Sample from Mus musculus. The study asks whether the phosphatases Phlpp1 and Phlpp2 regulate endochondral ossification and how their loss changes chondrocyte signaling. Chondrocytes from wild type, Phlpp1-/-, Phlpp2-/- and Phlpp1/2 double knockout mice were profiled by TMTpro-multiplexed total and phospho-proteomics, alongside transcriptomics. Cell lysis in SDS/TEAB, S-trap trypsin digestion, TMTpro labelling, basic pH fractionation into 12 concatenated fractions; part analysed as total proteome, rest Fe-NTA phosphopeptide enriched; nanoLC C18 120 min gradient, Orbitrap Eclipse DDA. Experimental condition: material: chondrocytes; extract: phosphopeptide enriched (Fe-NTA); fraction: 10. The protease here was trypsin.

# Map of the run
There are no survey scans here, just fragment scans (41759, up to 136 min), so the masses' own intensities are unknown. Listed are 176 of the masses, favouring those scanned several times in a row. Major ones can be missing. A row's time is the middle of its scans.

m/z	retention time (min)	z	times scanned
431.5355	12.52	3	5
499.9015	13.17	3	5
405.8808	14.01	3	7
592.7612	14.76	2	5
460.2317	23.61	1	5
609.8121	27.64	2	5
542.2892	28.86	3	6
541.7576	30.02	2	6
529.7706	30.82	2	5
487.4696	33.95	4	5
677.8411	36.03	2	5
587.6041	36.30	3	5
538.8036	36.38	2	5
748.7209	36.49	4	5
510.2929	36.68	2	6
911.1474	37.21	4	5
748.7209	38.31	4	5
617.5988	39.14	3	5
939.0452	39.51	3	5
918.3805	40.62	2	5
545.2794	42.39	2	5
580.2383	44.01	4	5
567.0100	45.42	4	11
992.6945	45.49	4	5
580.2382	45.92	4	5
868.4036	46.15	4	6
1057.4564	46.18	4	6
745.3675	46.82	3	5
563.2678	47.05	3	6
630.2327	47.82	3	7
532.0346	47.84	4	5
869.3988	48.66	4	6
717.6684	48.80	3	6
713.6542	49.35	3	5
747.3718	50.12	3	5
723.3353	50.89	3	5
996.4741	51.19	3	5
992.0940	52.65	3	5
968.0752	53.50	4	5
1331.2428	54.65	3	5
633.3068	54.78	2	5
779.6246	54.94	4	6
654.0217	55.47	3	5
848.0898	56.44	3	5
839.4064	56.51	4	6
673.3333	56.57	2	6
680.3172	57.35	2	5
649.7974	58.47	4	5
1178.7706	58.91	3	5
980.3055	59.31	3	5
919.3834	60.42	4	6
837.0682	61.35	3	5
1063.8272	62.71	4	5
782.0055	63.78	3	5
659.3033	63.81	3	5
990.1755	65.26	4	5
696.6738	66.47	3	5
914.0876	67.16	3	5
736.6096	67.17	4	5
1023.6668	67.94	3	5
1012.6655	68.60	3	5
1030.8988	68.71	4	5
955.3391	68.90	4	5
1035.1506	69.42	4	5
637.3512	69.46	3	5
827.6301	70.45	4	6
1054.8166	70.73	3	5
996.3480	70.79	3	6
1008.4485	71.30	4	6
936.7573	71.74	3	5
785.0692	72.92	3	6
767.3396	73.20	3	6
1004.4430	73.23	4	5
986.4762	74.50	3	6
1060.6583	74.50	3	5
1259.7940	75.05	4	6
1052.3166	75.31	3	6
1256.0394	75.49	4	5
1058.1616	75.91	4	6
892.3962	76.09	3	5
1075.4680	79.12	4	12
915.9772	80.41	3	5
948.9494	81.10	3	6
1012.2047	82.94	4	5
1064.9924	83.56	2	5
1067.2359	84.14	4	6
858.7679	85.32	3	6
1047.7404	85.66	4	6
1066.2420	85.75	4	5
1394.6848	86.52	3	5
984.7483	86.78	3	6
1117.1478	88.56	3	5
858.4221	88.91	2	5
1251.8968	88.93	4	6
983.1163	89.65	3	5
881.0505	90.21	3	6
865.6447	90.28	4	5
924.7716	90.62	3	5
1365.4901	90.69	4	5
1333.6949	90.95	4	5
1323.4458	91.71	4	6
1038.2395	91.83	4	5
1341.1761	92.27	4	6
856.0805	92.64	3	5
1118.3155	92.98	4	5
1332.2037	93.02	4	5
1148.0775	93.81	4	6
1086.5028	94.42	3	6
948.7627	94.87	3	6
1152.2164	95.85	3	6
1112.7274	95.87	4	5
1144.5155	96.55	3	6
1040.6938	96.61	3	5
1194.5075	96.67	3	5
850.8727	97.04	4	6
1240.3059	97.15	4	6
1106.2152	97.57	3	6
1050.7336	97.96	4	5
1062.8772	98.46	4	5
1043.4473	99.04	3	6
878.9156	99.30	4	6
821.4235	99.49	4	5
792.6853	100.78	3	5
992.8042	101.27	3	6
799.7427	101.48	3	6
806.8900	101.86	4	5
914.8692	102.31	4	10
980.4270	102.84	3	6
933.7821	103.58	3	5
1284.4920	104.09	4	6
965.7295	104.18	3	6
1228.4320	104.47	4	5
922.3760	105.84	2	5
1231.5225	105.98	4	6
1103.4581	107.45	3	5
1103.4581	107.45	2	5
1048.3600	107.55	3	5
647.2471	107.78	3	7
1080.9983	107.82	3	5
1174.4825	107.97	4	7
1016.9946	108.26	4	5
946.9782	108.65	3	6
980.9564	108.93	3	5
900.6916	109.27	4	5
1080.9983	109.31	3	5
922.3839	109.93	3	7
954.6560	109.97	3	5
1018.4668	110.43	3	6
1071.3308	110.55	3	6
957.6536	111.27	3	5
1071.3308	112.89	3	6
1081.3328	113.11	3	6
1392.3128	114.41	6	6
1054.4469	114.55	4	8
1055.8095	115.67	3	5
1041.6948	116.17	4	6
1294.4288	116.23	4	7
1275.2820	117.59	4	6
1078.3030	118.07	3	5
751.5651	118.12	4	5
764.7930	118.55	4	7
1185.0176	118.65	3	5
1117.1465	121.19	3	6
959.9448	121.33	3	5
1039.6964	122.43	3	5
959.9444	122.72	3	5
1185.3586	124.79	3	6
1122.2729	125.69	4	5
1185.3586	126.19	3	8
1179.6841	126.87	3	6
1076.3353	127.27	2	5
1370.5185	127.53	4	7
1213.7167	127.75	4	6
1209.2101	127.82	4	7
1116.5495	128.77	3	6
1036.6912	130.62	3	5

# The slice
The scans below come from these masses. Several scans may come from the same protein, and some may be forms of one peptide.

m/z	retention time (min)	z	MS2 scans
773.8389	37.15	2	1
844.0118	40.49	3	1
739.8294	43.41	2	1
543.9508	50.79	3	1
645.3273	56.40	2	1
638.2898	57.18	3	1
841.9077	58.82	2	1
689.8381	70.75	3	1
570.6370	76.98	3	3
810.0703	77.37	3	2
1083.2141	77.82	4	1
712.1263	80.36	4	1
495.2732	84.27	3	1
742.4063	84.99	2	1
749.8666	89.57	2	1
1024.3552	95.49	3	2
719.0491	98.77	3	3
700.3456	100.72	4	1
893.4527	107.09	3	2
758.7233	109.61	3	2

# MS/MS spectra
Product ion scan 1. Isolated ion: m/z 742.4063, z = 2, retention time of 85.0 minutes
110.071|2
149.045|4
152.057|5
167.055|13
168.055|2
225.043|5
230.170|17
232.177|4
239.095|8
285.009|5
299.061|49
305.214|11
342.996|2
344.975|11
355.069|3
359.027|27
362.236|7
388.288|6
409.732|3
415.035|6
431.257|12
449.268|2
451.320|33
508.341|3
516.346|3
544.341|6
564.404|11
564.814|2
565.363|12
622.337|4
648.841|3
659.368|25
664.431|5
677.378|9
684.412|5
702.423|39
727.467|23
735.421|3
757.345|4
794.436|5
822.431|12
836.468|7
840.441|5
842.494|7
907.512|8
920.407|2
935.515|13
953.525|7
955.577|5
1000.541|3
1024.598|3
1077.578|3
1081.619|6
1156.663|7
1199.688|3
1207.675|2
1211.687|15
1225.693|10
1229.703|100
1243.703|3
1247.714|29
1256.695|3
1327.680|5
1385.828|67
Best hit: [+304.2071]-GS[+79.9663]LDYLK[+304.2071]
Posterior probability: 99%
Source protein: Leucine zipper protein 1 (Luzp1, Q8R4U7)
Labelled peaks:
ion	m/z
y1+	451.320
b4-H3PO4+	659.368
y3+	727.467
b6-H3PO4+	935.515
b5-H3PO4+	822.431
b2-H3PO4+	431.257
y2+	564.404
whole tag	305.214
y4+	842.494
b1+	362.236
b3-H3PO4+	544.341
y5+	955.577
b4+	757.345
y6-H3PO4+	1024.598
b5+	920.407

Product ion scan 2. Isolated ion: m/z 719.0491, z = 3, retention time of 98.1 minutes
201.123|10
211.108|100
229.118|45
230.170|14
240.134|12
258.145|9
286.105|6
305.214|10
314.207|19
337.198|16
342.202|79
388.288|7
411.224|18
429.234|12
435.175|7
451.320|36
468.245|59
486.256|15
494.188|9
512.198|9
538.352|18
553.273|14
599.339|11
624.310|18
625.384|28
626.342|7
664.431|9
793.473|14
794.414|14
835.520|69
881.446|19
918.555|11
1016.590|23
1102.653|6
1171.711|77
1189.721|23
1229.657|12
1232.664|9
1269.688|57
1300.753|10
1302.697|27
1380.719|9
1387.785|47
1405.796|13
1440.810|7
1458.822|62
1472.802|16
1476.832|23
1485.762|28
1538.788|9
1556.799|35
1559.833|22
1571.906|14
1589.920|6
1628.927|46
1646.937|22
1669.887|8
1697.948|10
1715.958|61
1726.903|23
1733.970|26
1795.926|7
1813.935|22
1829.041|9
Best hit: [+42.0106]-SVLSGLASEPRT[+79.9663]PLSSK[+304.2071]
Posterior probability: 95%
Source protein: Transforming growth factor beta regulator 1 (Tbrg1, Q3UB74)
Labelled peaks:
ion	m/z
b2-H2O+	211.108
b3+	342.202
y8-H3PO4+	1171.711
y5+	835.520
y11-H3PO4+	1458.822
y14-H3PO4+	1715.958
b5-H2O+	468.245
y8+	1269.688
y10-H3PO4+	1387.785
y13-H3PO4+	1628.927
b2+	229.118
y1+	451.320
y11+	1556.799
y10+	1485.762
y3+	625.384
y13+	1726.903
y14+	1813.935
a3+	314.207
b4-H2O+	411.224
y2+	538.352
b5+	486.256
y12-H3PO4+	1571.906
b4+	429.234
internal-LSG-H2O	240.134
y6-H3PO4+	918.555
b6+	599.339
a2+	201.123
y9-H3PO4+	1300.753
whole tag	305.214
y15-H3PO4+	1829.041
y9-H2O+	1380.719
internal-LSG	258.145
y11-H2O+	1538.788
y12+	1669.887
y14-H2O+	1795.926
internal-PRT[+79.9663]	435.175
y8-H2O++	626.342

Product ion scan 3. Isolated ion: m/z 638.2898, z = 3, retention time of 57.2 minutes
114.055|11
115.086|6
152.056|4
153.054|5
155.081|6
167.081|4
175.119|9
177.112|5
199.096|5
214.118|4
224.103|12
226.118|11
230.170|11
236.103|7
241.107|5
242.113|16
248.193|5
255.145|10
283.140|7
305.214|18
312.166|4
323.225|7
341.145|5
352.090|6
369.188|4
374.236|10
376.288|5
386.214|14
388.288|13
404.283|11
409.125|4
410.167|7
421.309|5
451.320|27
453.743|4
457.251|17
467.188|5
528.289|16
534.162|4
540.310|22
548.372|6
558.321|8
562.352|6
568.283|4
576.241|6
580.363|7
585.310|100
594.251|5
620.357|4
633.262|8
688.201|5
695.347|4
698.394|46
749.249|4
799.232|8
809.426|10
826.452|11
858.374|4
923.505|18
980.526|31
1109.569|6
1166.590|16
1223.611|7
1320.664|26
Best hit: [+42.0106]-AQPSS[+79.9663]PGGEGPQLGAAGGPR
Posterior probability: 95%
Alternatives: [+42.0106]-AQPS[+79.9663]SPGGEGPQLGAAGGPR (5%)
These differ only in where the modification sits.
Source protein: Spire type actin nucleation factor 1 (Spire1, A0A5H1ZRL1)
Labelled peaks (top candidate):
ion	m/z
y7+	585.310
y8+	698.394
y11+	980.526
y15+	1320.664
y10+	923.505
y5+	457.251
y6+	528.289
b2+	242.113
y13+	1166.590
y4+	386.214
b2-H2O+	224.103
y9+	826.452
b1+	114.055
internal-QP	226.118
y2-NH3+	255.145
y9-NH3+	809.426
y1+	175.119
y14+	1223.611
internal-GPQ	283.140
internal-PSS[+79.9663]	352.090
y12+	1109.569
internal-PG	155.081
internal-PGGE	341.145
y16-H3PO4++	695.347
y3-NH3+	312.166
a2+	214.118
y7-NH3+	568.283
y10-NH3++	453.743
y4-NH3+	369.188

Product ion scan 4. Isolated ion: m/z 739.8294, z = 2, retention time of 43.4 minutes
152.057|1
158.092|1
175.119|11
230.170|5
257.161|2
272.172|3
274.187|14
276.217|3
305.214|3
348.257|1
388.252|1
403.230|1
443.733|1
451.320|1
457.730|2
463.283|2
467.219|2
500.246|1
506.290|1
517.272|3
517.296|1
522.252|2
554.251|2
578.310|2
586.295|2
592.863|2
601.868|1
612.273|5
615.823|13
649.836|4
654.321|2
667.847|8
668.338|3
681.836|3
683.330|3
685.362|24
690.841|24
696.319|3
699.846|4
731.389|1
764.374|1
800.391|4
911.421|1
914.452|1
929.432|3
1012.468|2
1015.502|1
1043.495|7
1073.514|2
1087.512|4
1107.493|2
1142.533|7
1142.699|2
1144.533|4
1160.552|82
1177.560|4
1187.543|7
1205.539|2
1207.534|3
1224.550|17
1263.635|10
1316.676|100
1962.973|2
Best hit: [+304.2071]-M[+15.9949]EDVS[+79.9663]NEVR
Posterior probability: 99%
Source protein: Versican core protein (Vcan, E9PYH0)
Labelled peaks:
ion	m/z
precursor-H3PO4++	690.841
y6-H3PO4+	685.362
y2+	274.187
y1+	175.119
y7-H3PO4+	800.391
b3+	696.319
whole tag	305.214
y8-H3PO4+	929.432
y4+	517.272
b7-H3PO4+	1107.493
y5-H3PO4+	586.295
y2-NH3+	257.161
y1-NH3+	158.092
b4-CH4SO+	731.389
b2-CH4SO+	517.296
y4-NH3+	500.246
y3+	403.230

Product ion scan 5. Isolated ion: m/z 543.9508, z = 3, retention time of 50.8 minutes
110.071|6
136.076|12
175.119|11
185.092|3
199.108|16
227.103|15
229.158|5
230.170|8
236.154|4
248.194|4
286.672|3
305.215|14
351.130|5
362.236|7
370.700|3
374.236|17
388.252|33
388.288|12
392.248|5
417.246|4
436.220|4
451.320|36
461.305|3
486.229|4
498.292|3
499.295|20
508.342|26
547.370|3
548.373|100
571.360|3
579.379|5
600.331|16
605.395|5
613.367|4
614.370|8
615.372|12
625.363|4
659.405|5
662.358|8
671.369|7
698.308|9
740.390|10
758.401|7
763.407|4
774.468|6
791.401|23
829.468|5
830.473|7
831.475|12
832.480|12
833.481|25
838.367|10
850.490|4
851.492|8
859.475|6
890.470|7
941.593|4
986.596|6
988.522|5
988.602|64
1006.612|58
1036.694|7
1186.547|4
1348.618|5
Best hit: [+304.2071]-T[+79.9663]PDASPEPK[+304.2071]
Posterior probability: 99%
Source protein: 26S proteasome non-ATPase regulatory subunit 1 (Psmd1, Q3TXS7)
Labelled peaks:
ion	m/z
y2+	548.373
y1+	451.320
b3-H3PO4+	600.331
whole tag	305.215
b5-H2O+	838.367
b3+	698.308
b4-H3PO4+	671.369
b5-H3PO4+	758.401
y4+	774.468
y3-H2O+	659.405
b1+	486.229

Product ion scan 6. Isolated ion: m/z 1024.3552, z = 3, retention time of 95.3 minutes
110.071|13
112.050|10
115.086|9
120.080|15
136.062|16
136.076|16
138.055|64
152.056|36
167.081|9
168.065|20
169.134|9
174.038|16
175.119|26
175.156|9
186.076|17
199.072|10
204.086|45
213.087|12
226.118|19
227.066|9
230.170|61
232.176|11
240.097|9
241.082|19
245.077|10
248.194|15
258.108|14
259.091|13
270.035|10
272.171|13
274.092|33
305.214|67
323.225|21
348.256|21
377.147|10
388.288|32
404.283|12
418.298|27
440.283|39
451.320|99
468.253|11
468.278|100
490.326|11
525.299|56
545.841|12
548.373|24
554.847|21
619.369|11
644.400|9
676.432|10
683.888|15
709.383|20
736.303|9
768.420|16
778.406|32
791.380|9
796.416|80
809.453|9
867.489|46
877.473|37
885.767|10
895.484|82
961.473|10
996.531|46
Best hit: unknown

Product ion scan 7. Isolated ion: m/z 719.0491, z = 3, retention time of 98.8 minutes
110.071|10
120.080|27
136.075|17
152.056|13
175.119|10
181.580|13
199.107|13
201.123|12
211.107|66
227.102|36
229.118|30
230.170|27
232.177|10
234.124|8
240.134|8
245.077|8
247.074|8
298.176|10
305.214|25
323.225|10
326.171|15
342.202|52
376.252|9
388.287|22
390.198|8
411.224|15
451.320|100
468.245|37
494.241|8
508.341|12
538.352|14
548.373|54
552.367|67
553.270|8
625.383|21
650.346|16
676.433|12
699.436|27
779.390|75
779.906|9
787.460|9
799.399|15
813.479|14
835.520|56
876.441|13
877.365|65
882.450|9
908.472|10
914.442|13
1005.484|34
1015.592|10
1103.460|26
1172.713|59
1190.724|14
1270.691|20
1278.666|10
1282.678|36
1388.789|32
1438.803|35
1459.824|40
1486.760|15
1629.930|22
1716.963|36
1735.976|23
Same precursor as scan 2. The peaks in common include scan 2's b2+, b3+, y1+, y2+, y3+ and y5+.
Best hit: [+42.0106]-SVLSGLASEPRT[+79.9663]PLSSK[+304.2071]
Posterior probability: 50%
Alternatives: [+42.0106]-SVLS[+79.9663]GLASEPRTPLSSK[+304.2071] (20%); [+42.0106]-SVLSGLAS[+79.9663]EPRTPLSSK[+304.2071] (20%)
These differ only in where the modification sits.
Source protein: Transforming growth factor beta regulator 1 (Tbrg1, Q3UB74)
Labelled peaks (top candidate):
ion	m/z
y1+	451.320
b2-H2O+	211.107
y5+	835.520
b3+	342.202
b5-H2O+	468.245
b2+	229.118
whole tag	305.214
y3+	625.383
b4-H2O+	411.224
y2+	538.352
a2+	201.123
internal-PLS	298.176

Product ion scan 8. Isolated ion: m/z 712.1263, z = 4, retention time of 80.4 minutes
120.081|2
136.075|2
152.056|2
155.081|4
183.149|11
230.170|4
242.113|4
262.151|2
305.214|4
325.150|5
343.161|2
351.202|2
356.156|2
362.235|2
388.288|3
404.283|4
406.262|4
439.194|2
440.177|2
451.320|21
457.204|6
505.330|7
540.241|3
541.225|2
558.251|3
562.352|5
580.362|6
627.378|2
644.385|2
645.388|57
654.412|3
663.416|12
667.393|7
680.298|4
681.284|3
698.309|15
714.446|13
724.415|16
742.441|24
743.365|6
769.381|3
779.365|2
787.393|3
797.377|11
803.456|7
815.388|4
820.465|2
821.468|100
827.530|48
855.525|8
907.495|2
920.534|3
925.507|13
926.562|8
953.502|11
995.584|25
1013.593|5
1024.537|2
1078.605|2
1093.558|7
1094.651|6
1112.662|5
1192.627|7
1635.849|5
Best hit: [+304.2071]-TVGT[+79.9663]PIASVPGSTNTGTVPGSEK[+304.2071]
Posterior probability: 99%
Source protein: 26S proteasome non-ATPase regulatory subunit 1 (Psmd1, Q3TXS7)
Labelled peaks:
ion	m/z
y5+	821.468
b4-H3PO4+	645.388
b5-H3PO4+	742.441
y1+	451.320
y4+	724.415
a6+	925.507
b6+	953.502
b6-H3PO4+	855.525
b7-H3PO4+	926.562
b2+	505.330
y3+	667.393
b9-H2O+	1192.627
y5-H2O+	803.456
b8-H2O+	1093.558
b4+	743.365
y2+	580.362
internal-PGSTN	457.204
b8-H3PO4+	1013.593
b3+	562.352
y14+	1635.849
b9-H3PO4+	1112.662
b1+	406.262
whole tag	305.214
internal-PGS	242.113
internal-PG	155.081
y6+	920.534
internal-PGSTNT	558.251
y8+	1078.605
b7+	1024.537
internal-PGST	343.161

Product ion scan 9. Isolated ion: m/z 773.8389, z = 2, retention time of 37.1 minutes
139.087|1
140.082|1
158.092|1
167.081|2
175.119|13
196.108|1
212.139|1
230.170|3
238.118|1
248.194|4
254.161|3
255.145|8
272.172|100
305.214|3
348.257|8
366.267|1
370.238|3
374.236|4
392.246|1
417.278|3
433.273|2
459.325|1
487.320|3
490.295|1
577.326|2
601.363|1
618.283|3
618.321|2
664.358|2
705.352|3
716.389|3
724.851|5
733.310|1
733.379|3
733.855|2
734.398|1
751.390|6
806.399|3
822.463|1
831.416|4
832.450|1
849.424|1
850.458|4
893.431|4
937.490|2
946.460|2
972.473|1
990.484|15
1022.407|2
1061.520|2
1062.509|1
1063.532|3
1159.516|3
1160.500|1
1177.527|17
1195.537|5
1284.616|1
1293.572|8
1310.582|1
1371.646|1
Best hit: [+304.2071]-S[+79.9663]INDDGSSDPR
Posterior probability: 99%
Source protein: Atrophin-1 (Atn1, O35126)
Labelled peaks:
ion	m/z
y2+	272.172
b9-H3PO4+	1177.527
y1+	175.119
y2-NH3+	255.145
precursor-H3PO4++	724.851
b5-H3PO4+	831.416
b4-H3PO4+	716.389
y6+	618.283
whole tag	305.214
b2-H3PO4+	487.320
y2-H2O+	254.161
y7+	733.310
y1-NH3+	158.092
b3-H3PO4+	601.363
b8-H3PO4+	1062.509

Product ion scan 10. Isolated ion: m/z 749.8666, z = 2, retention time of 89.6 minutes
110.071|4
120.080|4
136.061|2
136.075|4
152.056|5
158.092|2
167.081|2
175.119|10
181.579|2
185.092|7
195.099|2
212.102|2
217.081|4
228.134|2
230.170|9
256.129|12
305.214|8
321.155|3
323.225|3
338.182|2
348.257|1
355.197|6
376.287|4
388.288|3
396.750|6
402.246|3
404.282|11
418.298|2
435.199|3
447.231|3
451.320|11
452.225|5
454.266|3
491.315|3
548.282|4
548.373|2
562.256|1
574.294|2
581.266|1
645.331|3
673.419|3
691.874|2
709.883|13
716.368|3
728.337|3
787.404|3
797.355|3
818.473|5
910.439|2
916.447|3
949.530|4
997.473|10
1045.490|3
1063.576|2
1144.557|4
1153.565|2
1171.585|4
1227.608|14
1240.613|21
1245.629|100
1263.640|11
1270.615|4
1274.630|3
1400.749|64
Best hit: [+304.2071]-VSIS[+79.9663]FENYR
Posterior probability: 99%
Source protein: Serine/threonine-protein kinase RIO3 (Riok3, Q9DBU3)
Labelled peaks:
ion	m/z
b1+	404.282
y1+	175.119
y8-H3PO4+	997.473
whole tag	305.214
y3+	452.225
Imm-Y	136.075
Imm-F	120.080
b6-H3PO4+	949.530
a1+	376.287
b4-H3PO4+	673.419
b2+	491.315
y5+	728.337
y2-NH3+	321.155
y6-H3PO4+	797.355
y3-NH3+	435.199
b7-H3PO4+	1063.576
y1-NH3+	158.092
y2+	338.182
y7-H3PO4+	910.439
y4+	581.266

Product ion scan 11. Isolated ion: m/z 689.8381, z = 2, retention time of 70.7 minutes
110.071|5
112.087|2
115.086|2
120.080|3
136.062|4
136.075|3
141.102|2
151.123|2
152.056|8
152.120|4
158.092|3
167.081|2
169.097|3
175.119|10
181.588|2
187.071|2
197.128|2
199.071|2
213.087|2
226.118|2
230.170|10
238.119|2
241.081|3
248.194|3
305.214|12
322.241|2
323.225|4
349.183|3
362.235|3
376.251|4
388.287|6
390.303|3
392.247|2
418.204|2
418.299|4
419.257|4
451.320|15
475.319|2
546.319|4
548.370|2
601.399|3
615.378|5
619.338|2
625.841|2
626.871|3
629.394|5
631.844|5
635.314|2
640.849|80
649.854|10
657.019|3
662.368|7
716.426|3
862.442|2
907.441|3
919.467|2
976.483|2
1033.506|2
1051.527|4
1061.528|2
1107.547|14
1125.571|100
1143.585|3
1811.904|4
Best hit: [+304.2071]-GGPISFS[+79.9663]SSR
Posterior probability: 90%
Source protein: Myosin-10 (Myh10, Q61879)
Labelled peaks:
ion	m/z
precursor-H3PO4++	640.849
whole tag	305.214
y1+	175.119
b4+	629.394
b2+	419.257
a4+	601.399
y1-NH3+	158.092
b5+	716.426
y3+	349.183
Imm-F	120.080
b1+	362.235
y8-H3PO4+	862.442
y9-H3PO4+	919.467
Imm-R-NH3	112.087
y4-H3PO4+	418.204

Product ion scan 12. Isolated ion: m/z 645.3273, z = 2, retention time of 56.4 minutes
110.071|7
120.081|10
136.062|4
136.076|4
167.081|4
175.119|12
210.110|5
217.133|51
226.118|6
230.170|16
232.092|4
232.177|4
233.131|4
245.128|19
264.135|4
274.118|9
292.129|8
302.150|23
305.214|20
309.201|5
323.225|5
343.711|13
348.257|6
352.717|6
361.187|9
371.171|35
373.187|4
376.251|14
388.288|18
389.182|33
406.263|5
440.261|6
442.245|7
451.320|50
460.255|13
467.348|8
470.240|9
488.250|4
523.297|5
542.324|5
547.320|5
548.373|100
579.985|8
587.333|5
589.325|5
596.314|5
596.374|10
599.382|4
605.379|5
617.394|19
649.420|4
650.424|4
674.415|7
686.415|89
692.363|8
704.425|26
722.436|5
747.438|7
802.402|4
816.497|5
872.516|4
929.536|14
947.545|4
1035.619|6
Best hit: [+42.0106]-GQLFSS[+79.9663]PK[+304.2071]
Posterior probability: 95%
Source protein: Interferon-inducible GTPase 1 (Iigp1, Q9QZ85)
Labelled peaks:
ion	m/z
y2+	548.373
y1+	451.320
y4-H3PO4+	704.425
whole tag	305.214
y3-H3PO4+	617.394
a4+	460.255
Imm-F	120.081
b4-H2O+	470.240
y4-H3PO4++	352.717
b4+	488.250
y4+	802.402

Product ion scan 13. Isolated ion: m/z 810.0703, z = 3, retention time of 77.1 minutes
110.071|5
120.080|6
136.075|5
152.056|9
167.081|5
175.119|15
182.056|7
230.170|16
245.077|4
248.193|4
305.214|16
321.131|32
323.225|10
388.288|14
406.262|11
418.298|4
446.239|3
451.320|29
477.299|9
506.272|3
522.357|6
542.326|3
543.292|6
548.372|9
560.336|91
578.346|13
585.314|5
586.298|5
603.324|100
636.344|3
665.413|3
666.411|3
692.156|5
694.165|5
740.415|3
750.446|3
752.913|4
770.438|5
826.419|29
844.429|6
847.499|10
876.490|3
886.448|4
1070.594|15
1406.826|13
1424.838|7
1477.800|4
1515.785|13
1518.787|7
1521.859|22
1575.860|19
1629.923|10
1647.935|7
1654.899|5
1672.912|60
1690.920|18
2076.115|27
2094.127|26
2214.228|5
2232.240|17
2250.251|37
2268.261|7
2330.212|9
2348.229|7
Best hit: [+304.2071]-TAT[+79.9663]PPGYK[+304.2071]PGS[+79.9663]PPSFR
Posterior probability: 90%
Alternatives: [+304.2071]-TATPPGY[+79.9663]K[+304.2071]PGS[+79.9663]PPSFR (5%)
These differ only in where the modification sits.
Source protein: Atrophin-1 (Atn1, O35126)
Labelled peaks (top candidate):
ion	m/z
y5+	603.324
b3-H3PO4+	560.336
y13-H3PO4+	1672.912
y8-H3PO4+	826.419
y12-H3PO4+	1575.860
whole tag	305.214
y1+	175.119
b8-H3PO4+	1406.826
b1+	406.262
internal-PPGYK[+304.2071]	847.499
b2+	477.299
Imm-F	120.080
y5-H2O+	585.314
y5-NH3+	586.298
Imm-Y	136.075
b8++	752.913
y4+	506.272
internal-PGYK[+304.2071]	750.446

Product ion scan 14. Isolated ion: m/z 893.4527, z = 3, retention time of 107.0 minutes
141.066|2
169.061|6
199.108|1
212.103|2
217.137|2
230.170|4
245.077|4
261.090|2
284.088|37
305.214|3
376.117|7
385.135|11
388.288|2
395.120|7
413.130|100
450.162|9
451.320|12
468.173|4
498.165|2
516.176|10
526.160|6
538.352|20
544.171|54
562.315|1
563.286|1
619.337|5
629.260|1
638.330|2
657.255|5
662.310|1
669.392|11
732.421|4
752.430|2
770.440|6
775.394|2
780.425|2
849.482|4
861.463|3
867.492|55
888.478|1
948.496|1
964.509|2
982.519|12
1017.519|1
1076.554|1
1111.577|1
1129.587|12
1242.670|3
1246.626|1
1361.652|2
Best hit: [+304.2071]-DAAGLESQLQDTQELLQEETR
Posterior probability: 90%
Source protein: Myosin-10 (Myh10, Q61879)
Labelled peaks:
ion	m/z
b4+	619.337
b5+	732.421
whole tag	305.214
b6+	861.463
y6+	775.394
y11+	1361.652
b3+	562.315
y5+	662.310
y8+	1017.519
y7+	888.478
y10+	1246.626
b8+	1076.554
b7+	948.496

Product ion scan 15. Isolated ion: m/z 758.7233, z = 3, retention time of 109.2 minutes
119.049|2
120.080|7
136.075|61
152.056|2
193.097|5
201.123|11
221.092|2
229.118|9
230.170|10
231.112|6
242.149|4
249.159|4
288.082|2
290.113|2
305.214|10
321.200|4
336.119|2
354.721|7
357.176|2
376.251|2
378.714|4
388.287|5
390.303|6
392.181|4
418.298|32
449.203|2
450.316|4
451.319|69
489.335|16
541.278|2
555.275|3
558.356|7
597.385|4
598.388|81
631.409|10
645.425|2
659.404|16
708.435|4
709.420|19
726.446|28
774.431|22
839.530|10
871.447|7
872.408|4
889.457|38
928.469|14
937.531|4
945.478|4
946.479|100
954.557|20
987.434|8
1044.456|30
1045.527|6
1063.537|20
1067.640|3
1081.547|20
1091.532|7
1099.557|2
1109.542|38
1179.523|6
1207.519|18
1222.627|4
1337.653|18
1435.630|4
Best hit: [+304.2071]-LAS[+79.9663]TDDGYIDLQFK[+304.2071]
Posterior probability: 80%
Alternatives: [+304.2071]-LAST[+79.9663]DDGYIDLQFK[+304.2071] (15%)
These differ only in where the modification sits.
Source protein: Transmembrane protein 230 (Tmem230, Q8CIB6)
Labelled peaks (top candidate):
ion	m/z
b7-H3PO4+	946.479
y2+	598.388
y1+	451.319
Imm-Y	136.075
b8-H3PO4+	1109.542
b6-H3PO4+	889.457
b1+	418.298
b7+	1044.456
y3+	726.446
b5-H3PO4+	774.431
y5+	954.557
y3-NH3+	709.420
b10-H3PO4+	1337.653
b8+	1207.519
b2+	489.335
b4-H3PO4+	659.404
internal-ID-CO	201.123
y4+	839.530
whole tag	305.214
internal-ID	229.118
b6+	987.434
b3-H3PO4+	558.356
Imm-F	120.080
a1+	390.303
a8+	1179.523
internal-GY-CO	193.097
y3-H2O+	708.435
b10+	1435.630
b5+	872.408
internal-LQ	242.149
y5-NH3+	937.531
b9-H3PO4+	1222.627
internal-YID	392.181
y6+	1067.640
internal-DDG	288.082
internal-DLQ	357.176
internal-DGY	336.119
internal-GY	221.092
internal-DGYI	449.203

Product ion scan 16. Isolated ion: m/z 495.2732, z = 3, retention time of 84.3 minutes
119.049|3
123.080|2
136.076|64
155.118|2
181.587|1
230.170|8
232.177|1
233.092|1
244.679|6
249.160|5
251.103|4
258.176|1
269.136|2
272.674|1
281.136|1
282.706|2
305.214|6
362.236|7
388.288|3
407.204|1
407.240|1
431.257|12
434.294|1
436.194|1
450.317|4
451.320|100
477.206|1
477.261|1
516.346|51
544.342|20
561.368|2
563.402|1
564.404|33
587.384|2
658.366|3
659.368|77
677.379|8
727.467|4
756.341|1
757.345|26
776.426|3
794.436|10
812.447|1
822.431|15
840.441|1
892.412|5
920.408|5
The same neutral mass as scan 1, in a different charge state. Shared peaks include scan 1's b1+, b4+, b5+, y1+, y2+ and y3+.
Best hit: [+304.2071]-GS[+79.9663]LDYLK[+304.2071]
Posterior probability: 99%
Source protein: Leucine zipper protein 1 (Luzp1, Q8R4U7)
Labelled peaks:
ion	m/z
y1+	451.320
b4-H3PO4+	659.368
Imm-Y	136.076
y2+	564.404
b4+	757.345
b3-H3PO4+	544.342
b5-H3PO4+	822.431
b2-H3PO4+	431.257
b1+	362.236
whole tag	305.214
b5+	920.408
a5+	892.412
y3+	727.467
y2++	282.706
y1-NH3+	434.294

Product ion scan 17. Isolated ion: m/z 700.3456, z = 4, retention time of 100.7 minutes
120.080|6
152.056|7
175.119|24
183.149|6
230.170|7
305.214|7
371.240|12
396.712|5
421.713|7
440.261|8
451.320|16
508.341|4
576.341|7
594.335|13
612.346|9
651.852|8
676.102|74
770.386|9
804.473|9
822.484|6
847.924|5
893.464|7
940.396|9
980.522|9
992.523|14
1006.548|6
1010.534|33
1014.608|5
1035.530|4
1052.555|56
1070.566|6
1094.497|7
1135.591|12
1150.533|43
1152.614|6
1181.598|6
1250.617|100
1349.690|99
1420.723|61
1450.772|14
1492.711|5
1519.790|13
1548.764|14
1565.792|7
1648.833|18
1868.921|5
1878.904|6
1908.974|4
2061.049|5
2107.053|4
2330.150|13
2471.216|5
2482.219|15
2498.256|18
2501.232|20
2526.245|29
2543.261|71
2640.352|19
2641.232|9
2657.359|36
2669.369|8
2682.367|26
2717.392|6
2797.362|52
Best hit: unknown

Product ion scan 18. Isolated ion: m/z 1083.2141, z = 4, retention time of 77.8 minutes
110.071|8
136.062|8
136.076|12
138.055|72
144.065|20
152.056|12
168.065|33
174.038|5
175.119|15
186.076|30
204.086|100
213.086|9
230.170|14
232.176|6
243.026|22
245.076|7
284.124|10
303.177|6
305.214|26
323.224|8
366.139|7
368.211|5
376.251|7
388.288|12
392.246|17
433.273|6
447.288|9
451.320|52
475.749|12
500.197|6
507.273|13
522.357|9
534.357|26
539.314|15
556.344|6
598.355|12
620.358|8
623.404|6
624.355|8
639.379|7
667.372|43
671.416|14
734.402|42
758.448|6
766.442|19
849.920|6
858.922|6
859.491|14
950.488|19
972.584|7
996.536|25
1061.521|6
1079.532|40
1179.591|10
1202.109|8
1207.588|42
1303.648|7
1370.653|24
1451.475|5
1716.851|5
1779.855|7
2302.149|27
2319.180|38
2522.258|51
Best hit: [+304.2071]-SDLNPANGSYPFQALHQR carrying about 2011 Da of N-glycan of unsettled composition
Posterior probability: 90%
Source protein: Putative phospholipase B-like 2 (Plbd2, Q3TCN2)
Labelled peaks:
ion	m/z
HexNAc	204.086
HexNAc fragment	138.055
Y1+	2522.258
b4+	734.402
Y0+	2319.180
HexNAc-2H2O	168.065
HexNAc-H2O	186.076
whole tag	305.214
y8+	996.536
HexNAc fragment	144.065
b1+	392.246
y1+	175.119
b2+	507.273
Imm-Y	136.076
b3+	620.358
y5+	624.355
Imm-H	110.071
HexHexNAc	366.139
y11+	1303.648
y2+	303.177

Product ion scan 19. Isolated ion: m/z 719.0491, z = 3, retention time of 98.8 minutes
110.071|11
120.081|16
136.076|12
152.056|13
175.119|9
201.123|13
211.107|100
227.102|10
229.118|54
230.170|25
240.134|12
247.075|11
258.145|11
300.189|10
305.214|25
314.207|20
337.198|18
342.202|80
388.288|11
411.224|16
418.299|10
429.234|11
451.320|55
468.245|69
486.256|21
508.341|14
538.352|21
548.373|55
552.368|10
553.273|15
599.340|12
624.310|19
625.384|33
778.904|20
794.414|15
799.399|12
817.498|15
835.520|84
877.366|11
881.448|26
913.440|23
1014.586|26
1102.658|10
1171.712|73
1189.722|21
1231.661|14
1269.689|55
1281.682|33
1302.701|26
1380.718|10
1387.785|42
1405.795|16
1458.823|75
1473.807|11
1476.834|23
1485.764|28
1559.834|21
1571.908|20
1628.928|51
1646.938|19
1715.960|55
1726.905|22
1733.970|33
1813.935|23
The same precursor as scan 2. The peaks in common include scan 2's y1+, y2+, y3+, y5+, y8+, y10+, y13+ and y14+.
Best hit: [+42.0106]-SVLSGLASEPRT[+79.9663]PLSSK[+304.2071]
Posterior probability: 95%
Source protein: Transforming growth factor beta regulator 1 (Tbrg1, Q3UB74)
Labelled peaks:
ion	m/z
b2-H2O+	211.107
y5+	835.520
b3+	342.202
y11-H3PO4+	1458.823
y8-H3PO4+	1171.712
b5-H2O+	468.245
y14-H3PO4+	1715.960
y8+	1269.689
y1+	451.320
b2+	229.118
y13-H3PO4+	1628.928
y10-H3PO4+	1387.785
y3+	625.384
y10+	1485.764
whole tag	305.214
y14+	1813.935
y13+	1726.905
b5+	486.256
y2+	538.352
a3+	314.207
y12-H3PO4+	1571.908
y11++	778.904
b4-H2O+	411.224
a2+	201.123
internal-LSG-H2O	240.134
b6+	599.340
b4+	429.234
internal-LSG	258.145
internal-EP	227.102
y9-H2O+	1380.718

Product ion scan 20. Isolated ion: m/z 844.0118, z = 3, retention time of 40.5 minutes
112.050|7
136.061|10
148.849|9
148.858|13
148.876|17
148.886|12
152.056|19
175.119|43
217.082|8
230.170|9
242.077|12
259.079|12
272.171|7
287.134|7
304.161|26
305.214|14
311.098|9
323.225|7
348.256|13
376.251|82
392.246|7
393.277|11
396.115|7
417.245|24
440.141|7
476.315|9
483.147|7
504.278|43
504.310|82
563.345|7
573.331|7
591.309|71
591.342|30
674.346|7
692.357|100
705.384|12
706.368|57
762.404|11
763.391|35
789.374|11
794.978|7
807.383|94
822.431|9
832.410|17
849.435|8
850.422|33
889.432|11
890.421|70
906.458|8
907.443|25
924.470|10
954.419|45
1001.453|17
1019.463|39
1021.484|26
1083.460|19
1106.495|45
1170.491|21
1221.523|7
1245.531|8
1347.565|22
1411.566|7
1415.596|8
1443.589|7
Best hit: no confident match

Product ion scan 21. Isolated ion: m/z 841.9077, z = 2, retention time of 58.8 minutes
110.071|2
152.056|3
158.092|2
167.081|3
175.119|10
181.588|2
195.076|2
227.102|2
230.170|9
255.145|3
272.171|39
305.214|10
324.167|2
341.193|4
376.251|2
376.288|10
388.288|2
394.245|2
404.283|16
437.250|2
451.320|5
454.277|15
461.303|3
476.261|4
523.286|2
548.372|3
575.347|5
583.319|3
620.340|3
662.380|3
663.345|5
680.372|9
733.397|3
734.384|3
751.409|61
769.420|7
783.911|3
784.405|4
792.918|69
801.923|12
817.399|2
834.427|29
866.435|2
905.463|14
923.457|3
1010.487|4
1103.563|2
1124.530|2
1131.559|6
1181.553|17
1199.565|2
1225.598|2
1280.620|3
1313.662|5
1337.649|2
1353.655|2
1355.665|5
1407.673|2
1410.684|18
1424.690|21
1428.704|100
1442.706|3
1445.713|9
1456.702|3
Best hit: [+304.2071]-VGNSGDAPELS[+79.9663]PR
Posterior probability: 99%
Source protein: Leucine zipper protein 1 (Luzp1, Q8R4U7)
Labelled peaks:
ion	m/z
precursor-H3PO4++	792.918
y7-H3PO4+	751.409
y2+	272.171
b6+	834.427
y12-H3PO4+	1181.553
b1+	404.283
y4-H3PO4+	454.277
b7+	905.463
y1+	175.119
a1+	376.288
whole tag	305.214
y6-H3PO4+	680.372
b9+	1131.559
b11-H3PO4+	1313.662
b3+	575.347
y3-H3PO4+	341.193
y10-H3PO4+	1010.487
y2-NH3+	255.145
b2+	461.303
y9-H3PO4+	923.457
b4+	662.380
y5-H3PO4+	583.319
y11-H3PO4+	1124.530
internal-PE	227.102
y8-H3PO4+	866.435
y1-NH3+	158.092
a9+	1103.563
b6-NH3+	817.399

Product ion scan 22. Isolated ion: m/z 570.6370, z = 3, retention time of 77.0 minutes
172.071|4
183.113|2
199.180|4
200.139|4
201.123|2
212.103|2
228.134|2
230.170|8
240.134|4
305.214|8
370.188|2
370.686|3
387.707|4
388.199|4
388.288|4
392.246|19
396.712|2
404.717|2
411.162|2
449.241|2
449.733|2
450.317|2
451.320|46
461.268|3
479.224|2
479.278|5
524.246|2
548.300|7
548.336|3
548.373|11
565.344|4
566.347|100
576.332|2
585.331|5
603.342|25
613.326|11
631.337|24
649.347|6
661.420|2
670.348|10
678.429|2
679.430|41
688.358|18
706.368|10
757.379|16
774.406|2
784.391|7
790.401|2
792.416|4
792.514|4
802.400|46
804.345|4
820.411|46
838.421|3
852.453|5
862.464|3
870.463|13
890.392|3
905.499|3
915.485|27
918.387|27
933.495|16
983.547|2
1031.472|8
Best hit: [+304.2071]-SSS[+79.9663]TGNLLDK[+304.2071]
Posterior probability: 75%
Alternatives: [+304.2071]-SSST[+79.9663]GNLLDK[+304.2071] (20%)
These differ only in where the modification sits.
Source protein: BAR/IMD domain-containing adapter protein 2 (Baiap2, Q8BKX1)
Labelled peaks (top candidate):
ion	m/z
y2+	566.347
b6-H3PO4+	820.411
y1+	451.320
y3+	679.430
b6+	918.387
b1+	392.246
b7-H3PO4+	933.495
b5-H3PO4+	706.368
whole tag	305.214
b7+	1031.472
b3-H3PO4+	548.300
b4-H3PO4+	649.347
b2+	479.278
b5+	804.345
y4+	792.514
internal-NL-CO	200.139
internal-GN	172.071
y2-H2O+	548.336
a6+	890.392
b2-H2O+	461.268
y3-H2O+	661.420
internal-NL	228.134

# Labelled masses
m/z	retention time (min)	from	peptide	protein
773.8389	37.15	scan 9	[+304.2071]-S[+79.9663]INDDGSSDPR	Atn1
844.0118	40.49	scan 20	no label	-
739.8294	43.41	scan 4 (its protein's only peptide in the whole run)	[+304.2071]-M[+15.9949]EDVS[+79.9663]NEVR	Vcan (rests on one peptide)
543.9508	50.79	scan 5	[+304.2071]-T[+79.9663]PDASPEPK[+304.2071]	Psmd1
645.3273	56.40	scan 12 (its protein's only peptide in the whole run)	[+42.0106]-GQLFSS[+79.9663]PK[+304.2071]	Iigp1 (rests on one peptide)
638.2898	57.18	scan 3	[+42.0106]-AQPSS[+79.9663]PGGEGPQLGAAGGPR (site uncertain)	Spire1
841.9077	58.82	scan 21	[+304.2071]-VGNSGDAPELS[+79.9663]PR	Luzp1
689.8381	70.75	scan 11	[+304.2071]-GGPISFS[+79.9663]SSR	Myh10
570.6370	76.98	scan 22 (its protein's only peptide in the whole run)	[+304.2071]-SSS[+79.9663]TGNLLDK[+304.2071] (site uncertain)	Baiap2 (rests on one peptide)
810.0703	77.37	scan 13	[+304.2071]-TAT[+79.9663]PPGYK[+304.2071]PGS[+79.9663]PPSFR (site uncertain)	Atn1
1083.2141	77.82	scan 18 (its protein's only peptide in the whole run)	[+304.2071]-SDLNPANGSYPFQALHQR plus an N-glycan near 2011 Da; its composition is open	Plbd2 (rests on one peptide)
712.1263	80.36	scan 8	[+304.2071]-TVGT[+79.9663]PIASVPGSTNTGTVPGSEK[+304.2071]	Psmd1
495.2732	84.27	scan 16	[+304.2071]-GS[+79.9663]LDYLK[+304.2071]	Luzp1
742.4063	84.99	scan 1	[+304.2071]-GS[+79.9663]LDYLK[+304.2071]	Luzp1
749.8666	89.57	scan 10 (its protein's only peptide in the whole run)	[+304.2071]-VSIS[+79.9663]FENYR	Riok3 (rests on one peptide)
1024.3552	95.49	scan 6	no label	-
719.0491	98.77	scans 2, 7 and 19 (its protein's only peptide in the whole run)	[+42.0106]-SVLSGLASEPRT[+79.9663]PLSSK[+304.2071]	Tbrg1 (rests on one peptide)
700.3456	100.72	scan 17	no label	-
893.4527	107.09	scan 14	[+304.2071]-DAAGLESQLQDTQELLQEETR	Myh10
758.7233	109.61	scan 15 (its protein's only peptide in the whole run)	[+304.2071]-LAS[+79.9663]TDDGYIDLQFK[+304.2071] (site uncertain)	Tmem230 (rests on one peptide)

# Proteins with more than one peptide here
- Scans 1, 16 and 21: 2 peptides of Leucine zipper protein 1 (Luzp1, Q8R4U7). These scans cover residues 260-266 and 972-984 of its 1068 residues.
- Scans 5 and 8: 2 peptides of 26S proteasome non-ATPase regulatory subunit 1 (Psmd1, Q3TXS7). These scans cover residues 270-292 and 311-319 of its 953 residues.
- Scans 9 and 13: 2 peptides of Atrophin-1 (Atn1, O35126). These scans cover residues 112-122 and 636-651 of its 1175 residues.
- Scans 11 and 14: 2 peptides of Myosin-10 (Myh10, Q61879). These scans cover residues 1309-1329 and 1931-1940 of its 1976 residues.